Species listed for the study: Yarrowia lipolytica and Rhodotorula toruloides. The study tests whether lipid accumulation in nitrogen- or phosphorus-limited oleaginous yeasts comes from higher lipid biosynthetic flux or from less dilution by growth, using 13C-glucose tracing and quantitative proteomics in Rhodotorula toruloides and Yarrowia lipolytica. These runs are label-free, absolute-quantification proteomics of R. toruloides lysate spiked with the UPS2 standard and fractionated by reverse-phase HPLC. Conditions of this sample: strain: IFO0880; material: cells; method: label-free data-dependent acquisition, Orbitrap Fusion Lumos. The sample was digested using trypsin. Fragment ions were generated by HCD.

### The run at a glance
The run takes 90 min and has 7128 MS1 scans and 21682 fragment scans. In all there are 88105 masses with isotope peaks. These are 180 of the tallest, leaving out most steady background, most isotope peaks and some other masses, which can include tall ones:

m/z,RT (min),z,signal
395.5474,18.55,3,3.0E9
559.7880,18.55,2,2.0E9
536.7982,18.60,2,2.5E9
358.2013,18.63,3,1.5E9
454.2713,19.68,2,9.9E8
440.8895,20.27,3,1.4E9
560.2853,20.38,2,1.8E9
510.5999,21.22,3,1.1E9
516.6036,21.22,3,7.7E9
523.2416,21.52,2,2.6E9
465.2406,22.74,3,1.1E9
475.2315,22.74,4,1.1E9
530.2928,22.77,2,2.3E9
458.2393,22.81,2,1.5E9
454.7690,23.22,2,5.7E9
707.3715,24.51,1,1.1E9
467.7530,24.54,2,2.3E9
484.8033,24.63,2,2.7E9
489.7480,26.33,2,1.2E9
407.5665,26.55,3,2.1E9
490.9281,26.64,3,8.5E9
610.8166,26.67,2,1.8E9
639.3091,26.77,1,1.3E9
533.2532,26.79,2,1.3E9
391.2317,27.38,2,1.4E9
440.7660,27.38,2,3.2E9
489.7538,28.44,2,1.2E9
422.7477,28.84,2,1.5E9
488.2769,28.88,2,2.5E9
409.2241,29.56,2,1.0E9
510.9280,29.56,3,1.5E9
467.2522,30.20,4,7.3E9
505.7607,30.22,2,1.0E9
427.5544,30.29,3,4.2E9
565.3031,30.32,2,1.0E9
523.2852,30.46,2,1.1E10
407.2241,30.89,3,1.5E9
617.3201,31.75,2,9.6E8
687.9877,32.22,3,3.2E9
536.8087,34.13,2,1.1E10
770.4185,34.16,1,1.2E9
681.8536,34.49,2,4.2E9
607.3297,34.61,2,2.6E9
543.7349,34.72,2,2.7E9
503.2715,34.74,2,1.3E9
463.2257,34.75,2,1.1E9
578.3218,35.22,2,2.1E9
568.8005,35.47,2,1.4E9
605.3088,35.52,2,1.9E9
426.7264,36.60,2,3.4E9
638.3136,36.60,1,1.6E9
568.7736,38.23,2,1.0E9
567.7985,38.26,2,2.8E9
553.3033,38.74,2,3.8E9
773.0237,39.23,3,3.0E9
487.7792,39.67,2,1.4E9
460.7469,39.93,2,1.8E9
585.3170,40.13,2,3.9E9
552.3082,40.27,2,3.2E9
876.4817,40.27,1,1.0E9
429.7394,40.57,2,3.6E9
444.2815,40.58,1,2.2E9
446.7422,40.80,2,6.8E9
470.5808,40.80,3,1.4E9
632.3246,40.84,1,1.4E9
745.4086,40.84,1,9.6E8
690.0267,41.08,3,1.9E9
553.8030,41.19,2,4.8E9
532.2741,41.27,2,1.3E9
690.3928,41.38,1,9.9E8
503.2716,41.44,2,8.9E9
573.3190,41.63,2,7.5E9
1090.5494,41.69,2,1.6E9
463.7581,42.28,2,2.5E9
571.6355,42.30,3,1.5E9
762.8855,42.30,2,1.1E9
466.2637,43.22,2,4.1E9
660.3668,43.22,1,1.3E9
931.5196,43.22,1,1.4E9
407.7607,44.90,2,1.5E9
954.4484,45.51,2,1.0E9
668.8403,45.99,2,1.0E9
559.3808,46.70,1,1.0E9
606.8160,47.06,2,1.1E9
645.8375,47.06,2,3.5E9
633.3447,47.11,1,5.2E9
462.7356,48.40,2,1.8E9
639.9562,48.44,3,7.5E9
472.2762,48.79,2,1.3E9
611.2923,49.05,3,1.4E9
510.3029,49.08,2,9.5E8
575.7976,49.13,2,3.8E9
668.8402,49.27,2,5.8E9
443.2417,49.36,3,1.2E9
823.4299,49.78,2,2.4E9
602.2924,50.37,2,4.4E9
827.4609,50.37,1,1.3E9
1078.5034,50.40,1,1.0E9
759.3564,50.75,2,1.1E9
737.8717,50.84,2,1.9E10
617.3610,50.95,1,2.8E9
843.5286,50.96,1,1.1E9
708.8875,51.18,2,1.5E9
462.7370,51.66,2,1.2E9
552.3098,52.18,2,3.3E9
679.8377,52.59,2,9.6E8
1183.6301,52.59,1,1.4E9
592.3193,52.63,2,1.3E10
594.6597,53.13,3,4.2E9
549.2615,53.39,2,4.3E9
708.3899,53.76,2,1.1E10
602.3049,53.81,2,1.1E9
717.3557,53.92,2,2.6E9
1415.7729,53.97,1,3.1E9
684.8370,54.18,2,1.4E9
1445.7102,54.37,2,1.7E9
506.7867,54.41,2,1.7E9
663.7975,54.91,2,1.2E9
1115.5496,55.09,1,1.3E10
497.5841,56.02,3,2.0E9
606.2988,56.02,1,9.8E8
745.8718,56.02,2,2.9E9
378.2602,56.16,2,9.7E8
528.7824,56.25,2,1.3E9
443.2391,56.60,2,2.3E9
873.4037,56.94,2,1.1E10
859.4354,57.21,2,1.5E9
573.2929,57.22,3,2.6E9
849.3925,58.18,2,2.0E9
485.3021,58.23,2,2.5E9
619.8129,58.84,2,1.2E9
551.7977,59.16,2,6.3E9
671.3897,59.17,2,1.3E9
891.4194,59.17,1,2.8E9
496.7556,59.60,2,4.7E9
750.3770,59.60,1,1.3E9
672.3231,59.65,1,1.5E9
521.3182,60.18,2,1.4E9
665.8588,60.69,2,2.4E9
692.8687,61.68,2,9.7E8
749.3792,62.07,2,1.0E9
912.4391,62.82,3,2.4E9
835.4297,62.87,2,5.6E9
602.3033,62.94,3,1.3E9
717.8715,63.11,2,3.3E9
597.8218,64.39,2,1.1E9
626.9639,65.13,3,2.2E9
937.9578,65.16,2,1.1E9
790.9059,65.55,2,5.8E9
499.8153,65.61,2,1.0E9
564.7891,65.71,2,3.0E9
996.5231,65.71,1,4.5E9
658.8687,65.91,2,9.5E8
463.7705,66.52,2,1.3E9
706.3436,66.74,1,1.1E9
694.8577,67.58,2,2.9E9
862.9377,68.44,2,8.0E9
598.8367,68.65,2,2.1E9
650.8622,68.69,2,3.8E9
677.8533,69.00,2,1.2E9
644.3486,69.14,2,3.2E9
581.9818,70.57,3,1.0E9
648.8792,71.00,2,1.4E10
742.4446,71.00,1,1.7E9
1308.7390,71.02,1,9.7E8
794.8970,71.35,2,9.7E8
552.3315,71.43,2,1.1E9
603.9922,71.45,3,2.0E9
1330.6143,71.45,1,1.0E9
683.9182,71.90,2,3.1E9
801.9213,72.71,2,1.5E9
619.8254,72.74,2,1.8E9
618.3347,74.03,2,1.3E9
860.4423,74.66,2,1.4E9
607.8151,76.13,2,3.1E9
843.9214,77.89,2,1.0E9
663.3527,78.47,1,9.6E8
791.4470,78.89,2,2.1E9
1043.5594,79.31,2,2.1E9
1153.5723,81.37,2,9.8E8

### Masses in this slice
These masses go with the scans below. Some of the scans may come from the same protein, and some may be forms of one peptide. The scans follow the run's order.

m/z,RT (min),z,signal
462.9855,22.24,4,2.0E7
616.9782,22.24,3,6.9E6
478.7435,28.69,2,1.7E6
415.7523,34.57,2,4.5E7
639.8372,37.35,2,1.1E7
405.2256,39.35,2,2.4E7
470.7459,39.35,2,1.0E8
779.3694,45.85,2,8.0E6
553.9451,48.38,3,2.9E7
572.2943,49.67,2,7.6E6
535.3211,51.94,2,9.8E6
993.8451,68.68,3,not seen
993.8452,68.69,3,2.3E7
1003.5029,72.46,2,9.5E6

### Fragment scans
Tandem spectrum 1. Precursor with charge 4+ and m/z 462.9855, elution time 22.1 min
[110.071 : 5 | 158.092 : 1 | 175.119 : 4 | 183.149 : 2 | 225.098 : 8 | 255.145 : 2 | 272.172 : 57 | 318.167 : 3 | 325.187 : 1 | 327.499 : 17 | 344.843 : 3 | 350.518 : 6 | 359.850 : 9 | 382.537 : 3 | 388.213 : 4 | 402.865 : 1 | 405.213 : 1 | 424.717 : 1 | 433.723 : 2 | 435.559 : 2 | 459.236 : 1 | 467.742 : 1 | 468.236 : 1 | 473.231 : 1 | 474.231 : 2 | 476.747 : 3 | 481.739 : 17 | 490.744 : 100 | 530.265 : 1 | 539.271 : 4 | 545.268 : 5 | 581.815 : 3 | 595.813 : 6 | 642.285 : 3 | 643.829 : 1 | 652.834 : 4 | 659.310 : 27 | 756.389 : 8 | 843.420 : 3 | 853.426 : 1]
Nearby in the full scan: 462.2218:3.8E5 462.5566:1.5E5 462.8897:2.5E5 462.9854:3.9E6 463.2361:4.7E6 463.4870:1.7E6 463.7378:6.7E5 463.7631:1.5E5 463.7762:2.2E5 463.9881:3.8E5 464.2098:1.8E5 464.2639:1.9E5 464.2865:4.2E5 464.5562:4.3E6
Possible sequences:
1. HSPRPPHGNPLNASDPR (99%)
Protein: Chitin synthase (FGENESH: predicted gene_6.420, A0A0K3CGD5)
Explained peaks: {"b9++": 490.744, "y2": 272.172, "y6": 659.310, "b9-H2O++": 481.739, "b9+++": 327.499, "b10+++": 359.850, "b2": 225.098, "b11++": 595.813, "y5": 545.268, "H immonium": 110.071, "b12++": 652.834, "y1": 175.119, "b10++": 539.271, "y6-NH3": 642.285, "y4": 474.231, "y2-NH3": 255.145, "b8++": 433.723, "b12+++": 435.559, "b10-H2O++": 530.265, "y1-NH3": 158.092, "b8-H2O++": 424.717, "b12-H2O++": 643.829, "b13+++": 459.236, "b7++": 405.213, "int(NPL)": 325.187}

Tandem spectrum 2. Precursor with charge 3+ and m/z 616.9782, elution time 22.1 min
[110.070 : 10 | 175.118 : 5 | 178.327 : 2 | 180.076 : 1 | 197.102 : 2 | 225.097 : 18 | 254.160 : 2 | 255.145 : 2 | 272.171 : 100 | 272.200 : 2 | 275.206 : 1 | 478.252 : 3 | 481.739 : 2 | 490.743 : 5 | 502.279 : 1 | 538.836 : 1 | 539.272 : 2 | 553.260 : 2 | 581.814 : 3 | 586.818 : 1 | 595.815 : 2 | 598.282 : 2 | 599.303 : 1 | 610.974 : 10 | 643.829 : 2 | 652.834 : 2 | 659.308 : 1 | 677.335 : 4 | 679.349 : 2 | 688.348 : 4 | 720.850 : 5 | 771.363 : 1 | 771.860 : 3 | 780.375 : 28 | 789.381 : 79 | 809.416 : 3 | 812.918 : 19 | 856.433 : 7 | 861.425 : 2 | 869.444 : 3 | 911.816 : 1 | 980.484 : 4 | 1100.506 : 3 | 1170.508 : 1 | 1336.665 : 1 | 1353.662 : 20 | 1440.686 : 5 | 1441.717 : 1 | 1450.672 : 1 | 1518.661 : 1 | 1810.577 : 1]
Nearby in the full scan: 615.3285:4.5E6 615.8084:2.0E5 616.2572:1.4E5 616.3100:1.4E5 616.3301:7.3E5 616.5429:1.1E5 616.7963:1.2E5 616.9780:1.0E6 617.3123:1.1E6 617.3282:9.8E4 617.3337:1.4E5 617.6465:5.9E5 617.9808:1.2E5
Same neutral mass as scan 1, at another charge and at about the same time. Recurring here: scan 1's b2, b9++, b10++, b11++, b12++, y1, y2 and y6.
Possible sequences:
1. HSPRPPHGNPLNASDPR (99%)
Protein: Chitin synthase (FGENESH: predicted gene_6.420, A0A0K3CGD5)
Explained peaks: {"y2": 272.171, "b15++": 789.381, "b15-H2O++": 780.375, "y13-H2O": 1353.662, "y15++": 812.918, "b2": 225.097, "H immonium": 110.070, "p-H2O+++": 610.974, "y16++": 856.433, "b9++": 490.743, "y1": 175.118, "b13++": 688.348, "b9": 980.484, "y13-H2O++": 677.335, "y8": 869.444, "b4": 478.252, "b7": 809.416, "int(PLNASD)": 598.282, "b10++": 539.272, "b12++": 652.834, "y2-NH3": 255.145, "y2-H2O": 254.160, "b11++": 595.815, "a2": 197.102, "b9-H2O++": 481.739, "b12-H2O++": 643.829, "b13-H2O++": 679.349, "y6": 659.308}

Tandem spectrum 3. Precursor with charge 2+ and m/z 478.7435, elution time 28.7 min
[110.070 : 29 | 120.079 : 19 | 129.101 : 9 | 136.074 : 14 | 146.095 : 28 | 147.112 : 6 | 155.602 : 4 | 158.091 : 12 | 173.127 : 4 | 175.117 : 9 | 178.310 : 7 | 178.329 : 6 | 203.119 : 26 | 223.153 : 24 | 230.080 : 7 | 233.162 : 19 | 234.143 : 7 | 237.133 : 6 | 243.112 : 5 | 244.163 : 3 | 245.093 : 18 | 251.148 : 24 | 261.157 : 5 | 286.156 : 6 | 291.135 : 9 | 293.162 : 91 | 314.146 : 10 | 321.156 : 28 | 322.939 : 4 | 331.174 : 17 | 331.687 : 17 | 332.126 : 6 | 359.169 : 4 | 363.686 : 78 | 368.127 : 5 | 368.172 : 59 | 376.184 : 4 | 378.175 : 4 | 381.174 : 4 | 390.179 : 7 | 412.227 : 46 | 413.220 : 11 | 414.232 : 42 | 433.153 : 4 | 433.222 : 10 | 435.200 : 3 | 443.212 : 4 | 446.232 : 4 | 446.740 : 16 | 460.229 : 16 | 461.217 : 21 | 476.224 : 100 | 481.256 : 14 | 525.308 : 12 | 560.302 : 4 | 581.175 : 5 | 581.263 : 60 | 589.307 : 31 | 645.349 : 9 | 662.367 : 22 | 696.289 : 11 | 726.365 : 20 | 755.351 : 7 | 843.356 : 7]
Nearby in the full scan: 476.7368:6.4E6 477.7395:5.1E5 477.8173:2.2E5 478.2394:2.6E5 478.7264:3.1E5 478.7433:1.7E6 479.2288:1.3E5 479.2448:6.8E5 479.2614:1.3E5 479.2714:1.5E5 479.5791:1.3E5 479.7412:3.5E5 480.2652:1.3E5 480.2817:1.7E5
Possible sequences:
1. MVHIPM(ox)GR (98%)
Protein: BY PROTMAP: gi|342320976|gb|EGU12914.1| Short-chain dehydrogenase [Rhodotorula glutinis ATCC 204091] (FGENESH: predicted gene_5.395, A0A0K3CB59)
Explained peaks: {"y4": 476.224, "y6++": 363.686, "b3": 368.172, "y4-CH4SO": 412.227, "y5": 589.307, "H immonium": 110.070, "a2": 203.119, "y6-CH4SO": 662.367, "y6": 726.365, "y6-CH4SO++": 331.687, "p-CH4SO++": 446.740, "b4": 481.256, "y5-CH4SO": 525.308, "y1-NH3": 158.091, "y7++": 413.220, "y1": 175.117, "b5-H2O": 560.302}

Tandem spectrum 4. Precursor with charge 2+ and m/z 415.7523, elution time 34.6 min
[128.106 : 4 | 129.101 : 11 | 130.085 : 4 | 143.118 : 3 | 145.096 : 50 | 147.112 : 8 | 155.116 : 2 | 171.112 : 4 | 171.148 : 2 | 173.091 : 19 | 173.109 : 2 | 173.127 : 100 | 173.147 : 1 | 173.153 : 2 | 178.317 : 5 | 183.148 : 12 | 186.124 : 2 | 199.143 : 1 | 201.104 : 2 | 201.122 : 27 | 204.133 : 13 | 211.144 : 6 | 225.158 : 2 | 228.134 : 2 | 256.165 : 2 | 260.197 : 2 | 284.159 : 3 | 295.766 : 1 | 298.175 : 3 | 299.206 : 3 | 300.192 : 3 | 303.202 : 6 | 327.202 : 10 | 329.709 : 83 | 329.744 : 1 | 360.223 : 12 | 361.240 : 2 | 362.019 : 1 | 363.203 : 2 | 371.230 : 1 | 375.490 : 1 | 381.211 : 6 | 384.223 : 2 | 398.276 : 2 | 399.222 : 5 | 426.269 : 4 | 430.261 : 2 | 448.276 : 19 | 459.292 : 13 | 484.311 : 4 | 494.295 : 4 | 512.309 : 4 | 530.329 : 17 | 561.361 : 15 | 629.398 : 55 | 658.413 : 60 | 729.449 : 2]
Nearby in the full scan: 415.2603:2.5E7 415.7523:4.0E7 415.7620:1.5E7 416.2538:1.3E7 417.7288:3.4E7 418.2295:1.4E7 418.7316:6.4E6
Possible sequences:
1. TAPLSTLK (99%)
Protein: DDB1- and CUL4-associated factor 13 (FGENESH: predicted gene_6.358, A0A0K3CGC4)
Explained peaks: {"int(LS-CO)": 173.127, "y6++": 329.709, "y6": 658.413, "a2": 145.096, "int(LS)": 201.122, "b2": 173.091, "y4": 448.276, "y5": 561.361, "int(PL-CO)": 183.148, "y1-H2O": 129.101, "y1": 147.112, "int(PL)": 211.144, "int(PLST)": 399.222, "int(PLSTL)": 512.309, "y1-NH3": 130.085, "int(PLS)": 298.175, "y2": 260.197, "y3": 361.240, "y4-H2O": 430.261, "y7": 729.449}

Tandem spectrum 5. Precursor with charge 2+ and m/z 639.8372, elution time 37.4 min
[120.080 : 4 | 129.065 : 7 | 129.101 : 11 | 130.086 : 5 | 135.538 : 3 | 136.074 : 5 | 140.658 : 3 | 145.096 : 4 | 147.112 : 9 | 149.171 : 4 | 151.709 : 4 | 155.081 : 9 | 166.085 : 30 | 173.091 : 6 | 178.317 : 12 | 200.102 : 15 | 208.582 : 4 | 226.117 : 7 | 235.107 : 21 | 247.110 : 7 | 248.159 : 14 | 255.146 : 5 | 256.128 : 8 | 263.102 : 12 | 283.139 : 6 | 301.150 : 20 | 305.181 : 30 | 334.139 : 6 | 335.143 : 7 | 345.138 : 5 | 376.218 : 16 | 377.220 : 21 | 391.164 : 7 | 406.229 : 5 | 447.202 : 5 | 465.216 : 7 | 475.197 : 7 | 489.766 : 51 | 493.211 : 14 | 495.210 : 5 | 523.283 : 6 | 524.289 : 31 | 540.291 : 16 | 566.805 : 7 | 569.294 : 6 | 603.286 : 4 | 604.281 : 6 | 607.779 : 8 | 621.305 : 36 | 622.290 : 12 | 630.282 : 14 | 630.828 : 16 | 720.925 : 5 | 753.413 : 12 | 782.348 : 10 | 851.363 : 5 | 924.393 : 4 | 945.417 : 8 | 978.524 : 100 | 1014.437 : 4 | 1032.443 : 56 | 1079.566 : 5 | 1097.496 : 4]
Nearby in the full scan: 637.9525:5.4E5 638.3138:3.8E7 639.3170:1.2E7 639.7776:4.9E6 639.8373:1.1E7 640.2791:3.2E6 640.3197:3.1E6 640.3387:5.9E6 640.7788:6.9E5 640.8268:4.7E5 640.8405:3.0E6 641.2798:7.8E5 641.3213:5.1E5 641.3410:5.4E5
Possible sequences:
1. GAATPQLAYTASK (99%)
Protein: BY PROTMAP: gi|342320976|gb|EGU12914.1| Short-chain dehydrogenase [Rhodotorula glutinis ATCC 204091] (FGENESH: predicted gene_5.395, A0A0K3CB59)
Explained peaks: {"y9": 978.524, "y9++": 489.766, "y3": 305.181, "b4": 301.150, "y10++": 540.291, "p-H2O++": 630.828, "b3": 200.102, "y7": 753.413, "y1-H2O": 129.101, "y1": 147.112, "y11-H2O++": 566.805, "b2": 129.065, "y5": 569.294, "b4-H2O": 283.139, "y1-NH3": 130.086, "y10": 1079.566, "y4": 406.229, "Y immonium": 136.074}

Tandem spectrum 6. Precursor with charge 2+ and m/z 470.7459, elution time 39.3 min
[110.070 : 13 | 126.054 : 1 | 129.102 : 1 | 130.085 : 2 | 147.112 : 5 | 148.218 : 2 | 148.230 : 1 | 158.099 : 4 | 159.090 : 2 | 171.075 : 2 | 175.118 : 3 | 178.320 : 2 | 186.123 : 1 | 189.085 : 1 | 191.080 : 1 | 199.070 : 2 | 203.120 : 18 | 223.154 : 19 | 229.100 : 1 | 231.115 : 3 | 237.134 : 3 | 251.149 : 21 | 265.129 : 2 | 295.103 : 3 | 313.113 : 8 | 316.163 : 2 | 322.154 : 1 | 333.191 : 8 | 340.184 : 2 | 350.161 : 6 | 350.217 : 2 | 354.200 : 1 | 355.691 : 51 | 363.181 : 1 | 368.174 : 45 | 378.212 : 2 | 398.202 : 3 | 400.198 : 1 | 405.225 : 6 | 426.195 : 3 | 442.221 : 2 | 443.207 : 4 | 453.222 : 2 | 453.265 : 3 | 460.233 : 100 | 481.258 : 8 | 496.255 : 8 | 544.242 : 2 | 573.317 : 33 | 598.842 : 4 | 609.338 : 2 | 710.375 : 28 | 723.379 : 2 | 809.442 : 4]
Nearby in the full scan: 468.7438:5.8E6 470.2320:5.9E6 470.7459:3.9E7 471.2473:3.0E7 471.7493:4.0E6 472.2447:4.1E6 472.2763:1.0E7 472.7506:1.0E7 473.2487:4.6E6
Against scan 3, this peptide measures about 16.00 Da lighter. The peaks in common include that scan's b3, b4 and y1. Moved by the same mass, divided by the ion's charge: that scan's y4 to 460.233, y5 to 573.317, y6 to 710.375, y6++ to 355.691, y7++ to 405.225.
Possible sequences:
1. MVHIPMGR (99%)
Protein: BY PROTMAP: gi|342320976|gb|EGU12914.1| Short-chain dehydrogenase [Rhodotorula glutinis ATCC 204091] (FGENESH: predicted gene_5.395, A0A0K3CB59)
Explained peaks: {"y4": 460.233, "y6++": 355.691, "b3": 368.174, "y5": 573.317, "y6": 710.375, "int(HI)": 251.149, "int(HI-CO)": 223.154, "a2": 203.120, "H immonium": 110.070, "b4": 481.258, "y7++": 405.225, "b3-H2O": 350.161, "y7": 809.442, "y4-NH3": 443.207, "int(VH)": 237.134, "y1": 175.118, "a4": 453.265, "b2": 231.115, "y4-H2O": 442.221, "int(VHI)": 350.217, "int(PM)": 229.100, "y3": 363.181}

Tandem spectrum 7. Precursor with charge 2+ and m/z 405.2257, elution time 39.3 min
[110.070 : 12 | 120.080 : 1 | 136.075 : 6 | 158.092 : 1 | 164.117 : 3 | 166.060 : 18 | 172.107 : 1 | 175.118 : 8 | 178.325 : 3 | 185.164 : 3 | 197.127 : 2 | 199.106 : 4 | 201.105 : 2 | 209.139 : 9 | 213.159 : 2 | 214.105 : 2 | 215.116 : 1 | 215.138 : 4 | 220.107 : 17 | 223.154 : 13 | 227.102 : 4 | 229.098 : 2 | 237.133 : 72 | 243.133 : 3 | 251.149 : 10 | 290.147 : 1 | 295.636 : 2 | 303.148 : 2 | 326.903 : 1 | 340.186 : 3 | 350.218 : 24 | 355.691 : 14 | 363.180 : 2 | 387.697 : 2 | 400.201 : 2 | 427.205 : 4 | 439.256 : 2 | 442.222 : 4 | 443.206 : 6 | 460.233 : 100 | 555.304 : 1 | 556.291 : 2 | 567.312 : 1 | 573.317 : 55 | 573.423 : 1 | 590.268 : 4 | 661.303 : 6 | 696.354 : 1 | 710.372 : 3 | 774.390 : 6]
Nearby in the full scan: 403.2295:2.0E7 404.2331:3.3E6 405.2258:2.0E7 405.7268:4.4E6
Relative to scan 6, this peptide measures about 131.04 Da lighter. The two peak together, so the shorter may have broken off the longer in the ion source. Recurring here: that scan's y1, y3, y4, y5, y6 and y6++. Shifted by that mass: scan 6's b3 to 237.133 (b2 here), b4 to 350.218 (b3 here).
Possible sequences:
1. VHIPMGR (99%)
Protein: BY PROTMAP: gi|342320976|gb|EGU12914.1| Short-chain dehydrogenase [Rhodotorula glutinis ATCC 204091] (FGENESH: predicted gene_5.395, A0A0K3CB59)
Explained peaks: {"y4": 460.233, "b2": 237.133, "y5": 573.317, "b3": 350.218, "y6++": 355.691, "int(HI-CO)": 223.154, "H immonium": 110.070, "int(HI)": 251.149, "a2": 209.139, "y1": 175.118, "y4-NH3": 443.206, "y4-H2O": 442.222, "y6": 710.372, "int(PM)": 229.098, "int(PM-CO)": 201.105, "y5-NH3": 556.291, "y3": 363.180, "y2-NH3": 215.116, "y1-NH3": 158.092}

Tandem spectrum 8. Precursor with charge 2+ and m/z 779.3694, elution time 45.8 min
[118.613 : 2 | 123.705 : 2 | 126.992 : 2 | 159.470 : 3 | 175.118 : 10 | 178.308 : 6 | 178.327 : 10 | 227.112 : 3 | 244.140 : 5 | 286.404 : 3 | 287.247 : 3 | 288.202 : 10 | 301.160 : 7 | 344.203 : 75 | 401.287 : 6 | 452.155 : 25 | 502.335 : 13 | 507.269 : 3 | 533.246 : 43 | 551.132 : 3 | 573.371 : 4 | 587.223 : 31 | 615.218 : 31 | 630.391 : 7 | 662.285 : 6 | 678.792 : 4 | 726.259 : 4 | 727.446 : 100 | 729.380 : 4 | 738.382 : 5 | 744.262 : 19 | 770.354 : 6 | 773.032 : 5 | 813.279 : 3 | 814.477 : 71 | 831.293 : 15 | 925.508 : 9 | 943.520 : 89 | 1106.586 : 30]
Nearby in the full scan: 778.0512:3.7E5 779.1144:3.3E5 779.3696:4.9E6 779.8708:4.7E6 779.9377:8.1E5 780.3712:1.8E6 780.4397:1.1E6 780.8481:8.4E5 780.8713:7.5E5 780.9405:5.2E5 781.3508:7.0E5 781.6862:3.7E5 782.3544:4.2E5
Possible sequences:
1. SRGC(triox)YESPGATILR (90%)
Protein: Argininosuccinate synthase (RHTO0S_04e10814g, A0A061AQK2)
Explained peaks: {"y7": 727.446, "y9": 943.520, "y8": 814.477, "a5": 587.223, "b5": 615.218, "y10": 1106.586, "b4": 452.155, "b6": 744.262, "b7": 831.293, "y4": 502.335, "y1": 175.118, "y2": 288.202, "y9-H2O": 925.508, "b3": 301.160, "y6": 630.391, "y3": 401.287, "b2": 244.140, "y5": 573.371, "b7-H2O": 813.279, "b2-NH3": 227.112}

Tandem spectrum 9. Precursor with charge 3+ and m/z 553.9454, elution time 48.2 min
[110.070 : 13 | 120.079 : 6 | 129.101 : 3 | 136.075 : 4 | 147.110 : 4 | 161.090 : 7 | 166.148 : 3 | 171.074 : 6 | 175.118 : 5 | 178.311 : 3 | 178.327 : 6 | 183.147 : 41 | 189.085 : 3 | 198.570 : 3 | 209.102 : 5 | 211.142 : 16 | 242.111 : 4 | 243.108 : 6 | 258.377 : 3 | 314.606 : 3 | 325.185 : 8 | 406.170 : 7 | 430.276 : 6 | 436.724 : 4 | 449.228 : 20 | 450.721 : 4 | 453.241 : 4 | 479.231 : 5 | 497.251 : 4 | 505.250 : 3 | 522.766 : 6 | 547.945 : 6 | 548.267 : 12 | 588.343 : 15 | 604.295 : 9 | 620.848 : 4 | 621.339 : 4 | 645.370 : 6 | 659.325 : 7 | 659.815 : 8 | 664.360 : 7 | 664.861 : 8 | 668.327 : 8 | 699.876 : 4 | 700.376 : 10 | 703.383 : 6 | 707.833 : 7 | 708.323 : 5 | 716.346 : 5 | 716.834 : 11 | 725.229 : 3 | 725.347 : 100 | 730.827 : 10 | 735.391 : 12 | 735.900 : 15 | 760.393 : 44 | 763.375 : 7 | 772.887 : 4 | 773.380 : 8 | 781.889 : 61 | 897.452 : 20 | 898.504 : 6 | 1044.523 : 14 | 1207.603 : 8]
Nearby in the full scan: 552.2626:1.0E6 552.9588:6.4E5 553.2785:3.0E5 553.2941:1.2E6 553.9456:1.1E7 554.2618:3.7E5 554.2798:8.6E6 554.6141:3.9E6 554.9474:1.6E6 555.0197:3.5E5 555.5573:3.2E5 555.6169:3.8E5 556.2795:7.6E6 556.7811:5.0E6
Possible sequences:
1. PLNQYFHGDGTLAAR (99%)
Protein: Chitin synthase (FGENESH: predicted gene_6.420, A0A0K3CGD5)
Explained peaks: {"y13++": 725.347, "y14++": 781.889, "y8": 760.393, "a2": 183.147, "y9": 897.452, "y9++": 449.228, "b2": 211.142, "y6": 588.343, "y10": 1044.523, "H immonium": 110.070, "p-NH3+++": 548.267, "y13-NH3++": 716.834, "y11++": 604.295, "y14-NH3++": 773.380, "y11": 1207.603, "y12-NH3++": 659.815, "b3": 325.185, "y12++": 668.327, "b6": 763.375, "y12-H2O++": 659.325, "b13++": 707.833, "int(NQY)": 406.170, "F immonium": 120.079, "y7": 703.383, "y10++": 522.766, "int(NQ)": 243.108, "p-H2O+++": 547.945, "y4": 430.276, "y1": 175.118, "b8++": 479.231, "y13-H2O++": 716.346, "Y immonium": 136.075, "b7++": 450.721, "b4": 453.241, "y14-H2O++": 772.887}

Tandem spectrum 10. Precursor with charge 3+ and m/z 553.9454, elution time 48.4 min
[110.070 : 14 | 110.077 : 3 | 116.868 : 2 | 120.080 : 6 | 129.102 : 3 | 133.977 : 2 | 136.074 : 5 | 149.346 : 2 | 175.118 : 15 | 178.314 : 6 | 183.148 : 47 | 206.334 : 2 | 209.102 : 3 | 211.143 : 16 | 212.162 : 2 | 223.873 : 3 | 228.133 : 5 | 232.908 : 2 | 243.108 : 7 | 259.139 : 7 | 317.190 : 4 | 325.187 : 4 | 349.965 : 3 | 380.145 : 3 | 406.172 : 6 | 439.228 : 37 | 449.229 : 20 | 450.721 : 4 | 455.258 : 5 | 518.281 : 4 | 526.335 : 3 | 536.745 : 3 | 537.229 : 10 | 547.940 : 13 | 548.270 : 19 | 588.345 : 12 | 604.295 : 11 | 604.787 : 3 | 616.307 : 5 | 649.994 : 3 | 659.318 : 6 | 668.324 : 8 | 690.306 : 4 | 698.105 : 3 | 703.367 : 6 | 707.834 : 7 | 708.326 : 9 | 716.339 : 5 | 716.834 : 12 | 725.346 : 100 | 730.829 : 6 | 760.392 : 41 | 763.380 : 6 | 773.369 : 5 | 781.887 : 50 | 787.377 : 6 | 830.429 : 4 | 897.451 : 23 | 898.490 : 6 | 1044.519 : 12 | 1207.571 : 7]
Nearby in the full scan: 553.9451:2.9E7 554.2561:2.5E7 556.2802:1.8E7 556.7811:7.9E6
The same precursor as scan 9 and at about the same time. Recurring here: scan 9's y8, y9, y9++, y10, y11++, y12++, y13++ and y14++.
Possible sequences:
1. PLNQYFHGDGTLAAR (99%)
Protein: Chitin synthase (FGENESH: predicted gene_6.420, A0A0K3CGD5)
Explained peaks: {"y13++": 725.346, "y14++": 781.887, "a2": 183.148, "y8": 760.392, "y9": 897.451, "y9++": 449.229, "p-NH3+++": 548.270, "b2": 211.143, "y1": 175.118, "H immonium": 110.070, "p-H2O+++": 547.940, "y6": 588.345, "y10": 1044.519, "y13-NH3++": 716.834, "y11++": 604.295, "y12++": 668.324, "int(NQ)": 243.108, "b13++": 707.834, "y7": 703.367, "y12-H2O++": 659.318, "int(NQY)": 406.172, "F immonium": 120.080, "b6": 763.380, "y14-NH3++": 773.369, "Y immonium": 136.074, "int(LN)": 228.133, "y13-H2O++": 716.339, "b5": 616.307, "y3": 317.190, "b7++": 450.721, "b3": 325.187, "b9++": 536.745}

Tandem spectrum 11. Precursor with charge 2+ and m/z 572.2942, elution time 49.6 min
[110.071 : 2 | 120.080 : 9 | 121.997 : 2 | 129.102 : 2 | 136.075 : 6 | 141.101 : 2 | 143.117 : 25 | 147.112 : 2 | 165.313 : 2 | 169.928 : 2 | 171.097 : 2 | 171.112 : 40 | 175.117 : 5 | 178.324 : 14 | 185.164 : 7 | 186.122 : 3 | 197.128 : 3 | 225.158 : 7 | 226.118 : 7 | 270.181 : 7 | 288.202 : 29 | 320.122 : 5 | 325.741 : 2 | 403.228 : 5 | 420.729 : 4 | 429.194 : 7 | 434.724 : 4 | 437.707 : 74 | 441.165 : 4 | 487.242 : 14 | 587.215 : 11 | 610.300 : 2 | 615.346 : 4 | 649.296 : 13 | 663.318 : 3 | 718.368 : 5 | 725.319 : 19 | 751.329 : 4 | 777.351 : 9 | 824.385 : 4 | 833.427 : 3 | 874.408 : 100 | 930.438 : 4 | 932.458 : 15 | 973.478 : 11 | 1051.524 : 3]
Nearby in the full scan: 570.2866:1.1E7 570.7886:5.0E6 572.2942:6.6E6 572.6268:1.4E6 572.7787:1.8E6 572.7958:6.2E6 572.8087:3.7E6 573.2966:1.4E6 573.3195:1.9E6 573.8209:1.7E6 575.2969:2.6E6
Possible sequences:
1. AVVPQMDDIR (99%)
Protein: BY PROTMAP: gi|472585658|gb|EMS23209.1| Ras GTPase-activating protein [Rhodosporidium toruloides NP11] gi|647400654|emb|CDR46321.1| RHTO0S12e02960g1_1 [Rhodosporidium toruloides] (FGENESH: predicted gene_14.141, A0A0K3CQH9)
Explained peaks: {"y7": 874.408, "y7++": 437.707, "b2": 171.112, "y2": 288.202, "a2": 143.117, "y8++": 487.242, "y5": 649.296, "y8": 973.478, "int(PQMDD)": 587.215, "y6": 777.351, "y7-NH3++": 429.194, "b3": 270.181, "int(PQ)": 226.118, "y1": 175.117, "y3": 403.228, "int(VP)": 197.128}

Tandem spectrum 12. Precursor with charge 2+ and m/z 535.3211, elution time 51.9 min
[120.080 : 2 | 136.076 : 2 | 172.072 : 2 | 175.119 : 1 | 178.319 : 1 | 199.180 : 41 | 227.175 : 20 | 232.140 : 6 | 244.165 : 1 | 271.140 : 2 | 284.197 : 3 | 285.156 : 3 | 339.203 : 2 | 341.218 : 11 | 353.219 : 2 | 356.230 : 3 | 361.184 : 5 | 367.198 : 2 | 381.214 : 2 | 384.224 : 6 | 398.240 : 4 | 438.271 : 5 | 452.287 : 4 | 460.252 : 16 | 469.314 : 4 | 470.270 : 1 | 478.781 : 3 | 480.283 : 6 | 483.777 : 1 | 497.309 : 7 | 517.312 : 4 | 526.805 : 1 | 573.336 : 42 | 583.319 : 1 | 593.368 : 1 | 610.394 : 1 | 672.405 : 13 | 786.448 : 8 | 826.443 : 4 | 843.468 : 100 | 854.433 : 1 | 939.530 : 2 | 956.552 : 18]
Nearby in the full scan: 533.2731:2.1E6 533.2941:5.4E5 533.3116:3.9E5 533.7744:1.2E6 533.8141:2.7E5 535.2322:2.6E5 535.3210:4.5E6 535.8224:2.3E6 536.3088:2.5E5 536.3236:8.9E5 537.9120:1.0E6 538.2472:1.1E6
Possible sequences:
1. ILGNVIVEGR (99%)
Protein: Argininosuccinate synthase (RHTO0S_04e10814g, A0A061AQK2)
Explained peaks: {"y8": 843.468, "y5": 573.336, "a2": 199.180, "b2": 227.175, "y9": 956.552, "y4": 460.252, "y6": 672.405, "y7": 786.448, "b5": 497.309, "int(LGNV)": 384.224, "y2": 232.140, "b5-NH3": 480.283, "y3": 361.184, "y8-NH3": 826.443, "b4": 398.240, "a5": 469.314, "b3": 284.197, "y9++": 478.781, "int(LGN)": 285.156, "b4-NH3": 381.214, "int(GNV)": 271.140, "y9-NH3": 939.530, "int(GN)": 172.072, "y1": 175.119, "b6": 610.394, "y9-NH3++": 470.270, "p-NH3++": 526.805, "b6-NH3": 593.368}

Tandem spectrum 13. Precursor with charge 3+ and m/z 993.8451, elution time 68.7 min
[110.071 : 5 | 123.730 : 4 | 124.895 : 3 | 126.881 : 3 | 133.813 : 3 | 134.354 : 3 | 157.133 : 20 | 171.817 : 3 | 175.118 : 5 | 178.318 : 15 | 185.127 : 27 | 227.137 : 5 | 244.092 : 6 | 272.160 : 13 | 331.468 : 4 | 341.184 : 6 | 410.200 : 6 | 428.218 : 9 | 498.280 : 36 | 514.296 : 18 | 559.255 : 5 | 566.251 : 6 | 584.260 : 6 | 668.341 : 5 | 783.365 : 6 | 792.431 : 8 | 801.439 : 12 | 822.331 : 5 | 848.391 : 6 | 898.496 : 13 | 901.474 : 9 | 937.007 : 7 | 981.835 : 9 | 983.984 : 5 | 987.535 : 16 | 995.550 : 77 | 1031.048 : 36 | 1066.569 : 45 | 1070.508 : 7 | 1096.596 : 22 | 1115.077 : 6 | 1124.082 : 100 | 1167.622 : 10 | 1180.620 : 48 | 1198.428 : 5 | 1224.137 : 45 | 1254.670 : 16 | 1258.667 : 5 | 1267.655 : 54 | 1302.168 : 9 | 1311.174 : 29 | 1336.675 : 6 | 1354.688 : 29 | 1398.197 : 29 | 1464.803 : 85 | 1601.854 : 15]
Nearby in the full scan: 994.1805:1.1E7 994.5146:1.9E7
Possible sequences:
1. LASSSSSLDASTASLHPLSATPPTSVPELR (99%)
Protein: Proteophosphoglycan 5 (AAT19DRAFT_9957, A0A2T0A1G0)
Explained peaks: {"y22++": 1124.082, "y14": 1464.803, "y9": 995.550, "y25++": 1267.655, "y23++": 1180.620, "y21++": 1066.569, "y24++": 1224.137, "y20++": 1031.048, "y9++": 498.280, "y26++": 1311.174, "y27++": 1354.688, "y28++": 1398.197, "b2": 185.127, "y10": 1096.596, "a2": 157.133, "y4": 514.296, "y12": 1254.670, "y19++": 987.535, "y15": 1601.854, "b3": 272.160, "y8": 898.496, "y7": 801.439, "y11": 1167.622, "b5-H2O": 428.218, "y26-H2O++": 1302.168, "y15-H2O++": 792.431, "y18++": 937.007, "b9": 848.391, "b4-H2O": 341.184, "y22-H2O++": 1115.077, "b21-H2O++": 983.984, "H immonium": 110.071, "y1": 175.118}

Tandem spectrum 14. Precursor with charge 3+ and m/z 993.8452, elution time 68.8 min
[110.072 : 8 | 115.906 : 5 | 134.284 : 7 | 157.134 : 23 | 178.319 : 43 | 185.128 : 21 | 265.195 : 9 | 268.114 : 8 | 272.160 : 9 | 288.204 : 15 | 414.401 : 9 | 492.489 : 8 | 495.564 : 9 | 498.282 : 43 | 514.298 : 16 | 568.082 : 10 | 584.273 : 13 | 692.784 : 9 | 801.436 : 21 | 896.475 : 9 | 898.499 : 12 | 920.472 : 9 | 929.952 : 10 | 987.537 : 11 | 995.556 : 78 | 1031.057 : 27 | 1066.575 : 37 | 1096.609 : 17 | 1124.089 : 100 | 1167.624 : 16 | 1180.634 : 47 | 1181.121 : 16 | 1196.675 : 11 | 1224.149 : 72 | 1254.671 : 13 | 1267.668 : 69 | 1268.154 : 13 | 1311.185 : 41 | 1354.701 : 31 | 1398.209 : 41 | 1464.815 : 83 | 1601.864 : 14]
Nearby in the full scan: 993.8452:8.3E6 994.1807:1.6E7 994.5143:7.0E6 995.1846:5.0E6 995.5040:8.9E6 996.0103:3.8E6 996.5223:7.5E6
The same precursor as scan 13 and at about the same time. The peaks in common include that scan's y21++, y22++, y23++, y24++, y25++, y26++, y27++ and y28++.
Possible sequences:
1. LASSSSSLDASTASLHPLSATPPTSVPELR (99%)
Protein: Proteophosphoglycan 5 (AAT19DRAFT_9957, A0A2T0A1G0)
Explained peaks: {"y22++": 1124.089, "y14": 1464.815, "y9": 995.556, "y24++": 1224.149, "y25++": 1267.668, "y23++": 1180.634, "y9++": 498.282, "y28++": 1398.209, "y26++": 1311.185, "y21++": 1066.575, "y27++": 1354.701, "y20++": 1031.057, "a2": 157.134, "b2": 185.128, "y7": 801.436, "y10": 1096.609, "y4": 514.298, "y11": 1167.624, "y2": 288.204, "y15": 1601.864, "y12": 1254.671, "y8": 898.499, "y19++": 987.537, "b3": 272.160, "H immonium": 110.072}

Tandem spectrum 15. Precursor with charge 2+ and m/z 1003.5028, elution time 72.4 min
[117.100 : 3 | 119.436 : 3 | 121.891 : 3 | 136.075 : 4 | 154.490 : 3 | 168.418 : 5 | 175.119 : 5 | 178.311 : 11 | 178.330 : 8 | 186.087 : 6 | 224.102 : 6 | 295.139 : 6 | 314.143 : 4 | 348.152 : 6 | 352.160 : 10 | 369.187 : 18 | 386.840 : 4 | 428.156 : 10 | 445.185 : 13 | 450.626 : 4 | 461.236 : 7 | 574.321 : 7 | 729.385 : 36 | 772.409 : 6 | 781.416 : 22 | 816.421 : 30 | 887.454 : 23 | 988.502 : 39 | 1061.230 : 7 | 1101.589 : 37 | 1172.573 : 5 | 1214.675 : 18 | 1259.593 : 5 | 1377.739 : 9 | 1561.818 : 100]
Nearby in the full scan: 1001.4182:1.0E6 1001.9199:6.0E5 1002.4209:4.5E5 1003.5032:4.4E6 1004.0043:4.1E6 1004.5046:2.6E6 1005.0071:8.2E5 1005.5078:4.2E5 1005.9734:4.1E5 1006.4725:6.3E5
Possible sequences:
1. GQAGMPSYLLTASPGTALDR (99%)
Protein: Proteophosphoglycan ppg4 (FGENESH: predicted gene_9.341, A0A0K3CHD8)
Explained peaks: {"y15": 1561.818, "y10": 988.502, "y11": 1101.589, "y7": 729.385, "y8": 816.421, "y9": 887.454, "y15++": 781.416, "y12": 1214.675, "b5": 445.185, "b5-NH3": 428.156, "y13": 1377.739, "int(PSYL)": 461.236, "int(PSYLL)": 574.321, "int(PSY)": 348.152, "b2": 186.087, "y15-H2O++": 772.409, "y1": 175.119, "b13-H2O": 1259.593, "b12-H2O": 1172.573, "b4": 314.143, "Y immonium": 136.075}

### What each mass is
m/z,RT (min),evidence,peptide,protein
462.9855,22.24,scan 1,HSPRPPHGNPLNASDPR,Chitin synthase (A0A0K3CGD5)
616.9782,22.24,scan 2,HSPRPPHGNPLNASDPR,Chitin synthase (A0A0K3CGD5)
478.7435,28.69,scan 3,MVHIPM(ox)GR,BY PROTMAP: gi|342320976|gb|EGU12914.1| Short-chain dehydrogenase [Rhodotorula glutinis ATCC 204091] (A0A0K3CB59)
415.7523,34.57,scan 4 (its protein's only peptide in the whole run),TAPLSTLK,DDB1- and CUL4-associated factor 13 (A0A0K3CGC4) (rests on one peptide)
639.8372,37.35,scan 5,GAATPQLAYTASK,BY PROTMAP: gi|342320976|gb|EGU12914.1| Short-chain dehydrogenase [Rhodotorula glutinis ATCC 204091] (A0A0K3CB59)
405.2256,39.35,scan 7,VHIPMGR,BY PROTMAP: gi|342320976|gb|EGU12914.1| Short-chain dehydrogenase [Rhodotorula glutinis ATCC 204091] (A0A0K3CB59)
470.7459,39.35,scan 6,MVHIPMGR,BY PROTMAP: gi|342320976|gb|EGU12914.1| Short-chain dehydrogenase [Rhodotorula glutinis ATCC 204091] (A0A0K3CB59)
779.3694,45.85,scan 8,SRGC(triox)YESPGATILR,Argininosuccinate synthase (A0A061AQK2)
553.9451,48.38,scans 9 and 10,PLNQYFHGDGTLAAR,Chitin synthase (A0A0K3CGD5)
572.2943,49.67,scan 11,AVVPQMDDIR,BY PROTMAP: gi|472585658|gb|EMS23209.1| Ras GTPase-activating protein [Rhodosporidium toruloides NP11] gi|647400654|emb|CDR46321.1| RHTO0S12e02960g1_1 [Rhodosporidium toruloides] (A0A0K3CQH9)
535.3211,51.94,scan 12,ILGNVIVEGR,Argininosuccinate synthase (A0A061AQK2)
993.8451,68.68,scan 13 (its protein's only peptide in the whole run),LASSSSSLDASTASLHPLSATPPTSVPELR,Proteophosphoglycan 5 (A0A2T0A1G0) (rests on one peptide)
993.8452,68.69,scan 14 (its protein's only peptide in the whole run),LASSSSSLDASTASLHPLSATPPTSVPELR,Proteophosphoglycan 5 (A0A2T0A1G0) (rests on one peptide)
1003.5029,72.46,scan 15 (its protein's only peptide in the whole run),GQAGMPSYLLTASPGTALDR,Proteophosphoglycan ppg4 (A0A0K3CHD8) (rests on one peptide)

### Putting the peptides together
- Scans 1, 2, 9 and 10: 2 peptides of Chitin synthase (FGENESH: predicted gene_6.420, A0A0K3CGD5). These scans cover residues 22-38 and 502-516 of its 979 residues.
- Scans 3, 5, 6 and 7: 3 peptides of BY PROTMAP: gi|342320976|gb|EGU12914.1| Short-chain dehydrogenase [Rhodotorula glutinis ATCC 204091] (FGENESH: predicted gene_5.395, A0A0K3CB59). These scans cover residues 158-170 and 218-225 of its 281 residues.
- Scans 8 and 12: 2 peptides of Argininosuccinate synthase (RHTO0S_04e10814g, A0A061AQK2). These scans cover residues 293-306 and 370-379 of its 442 residues.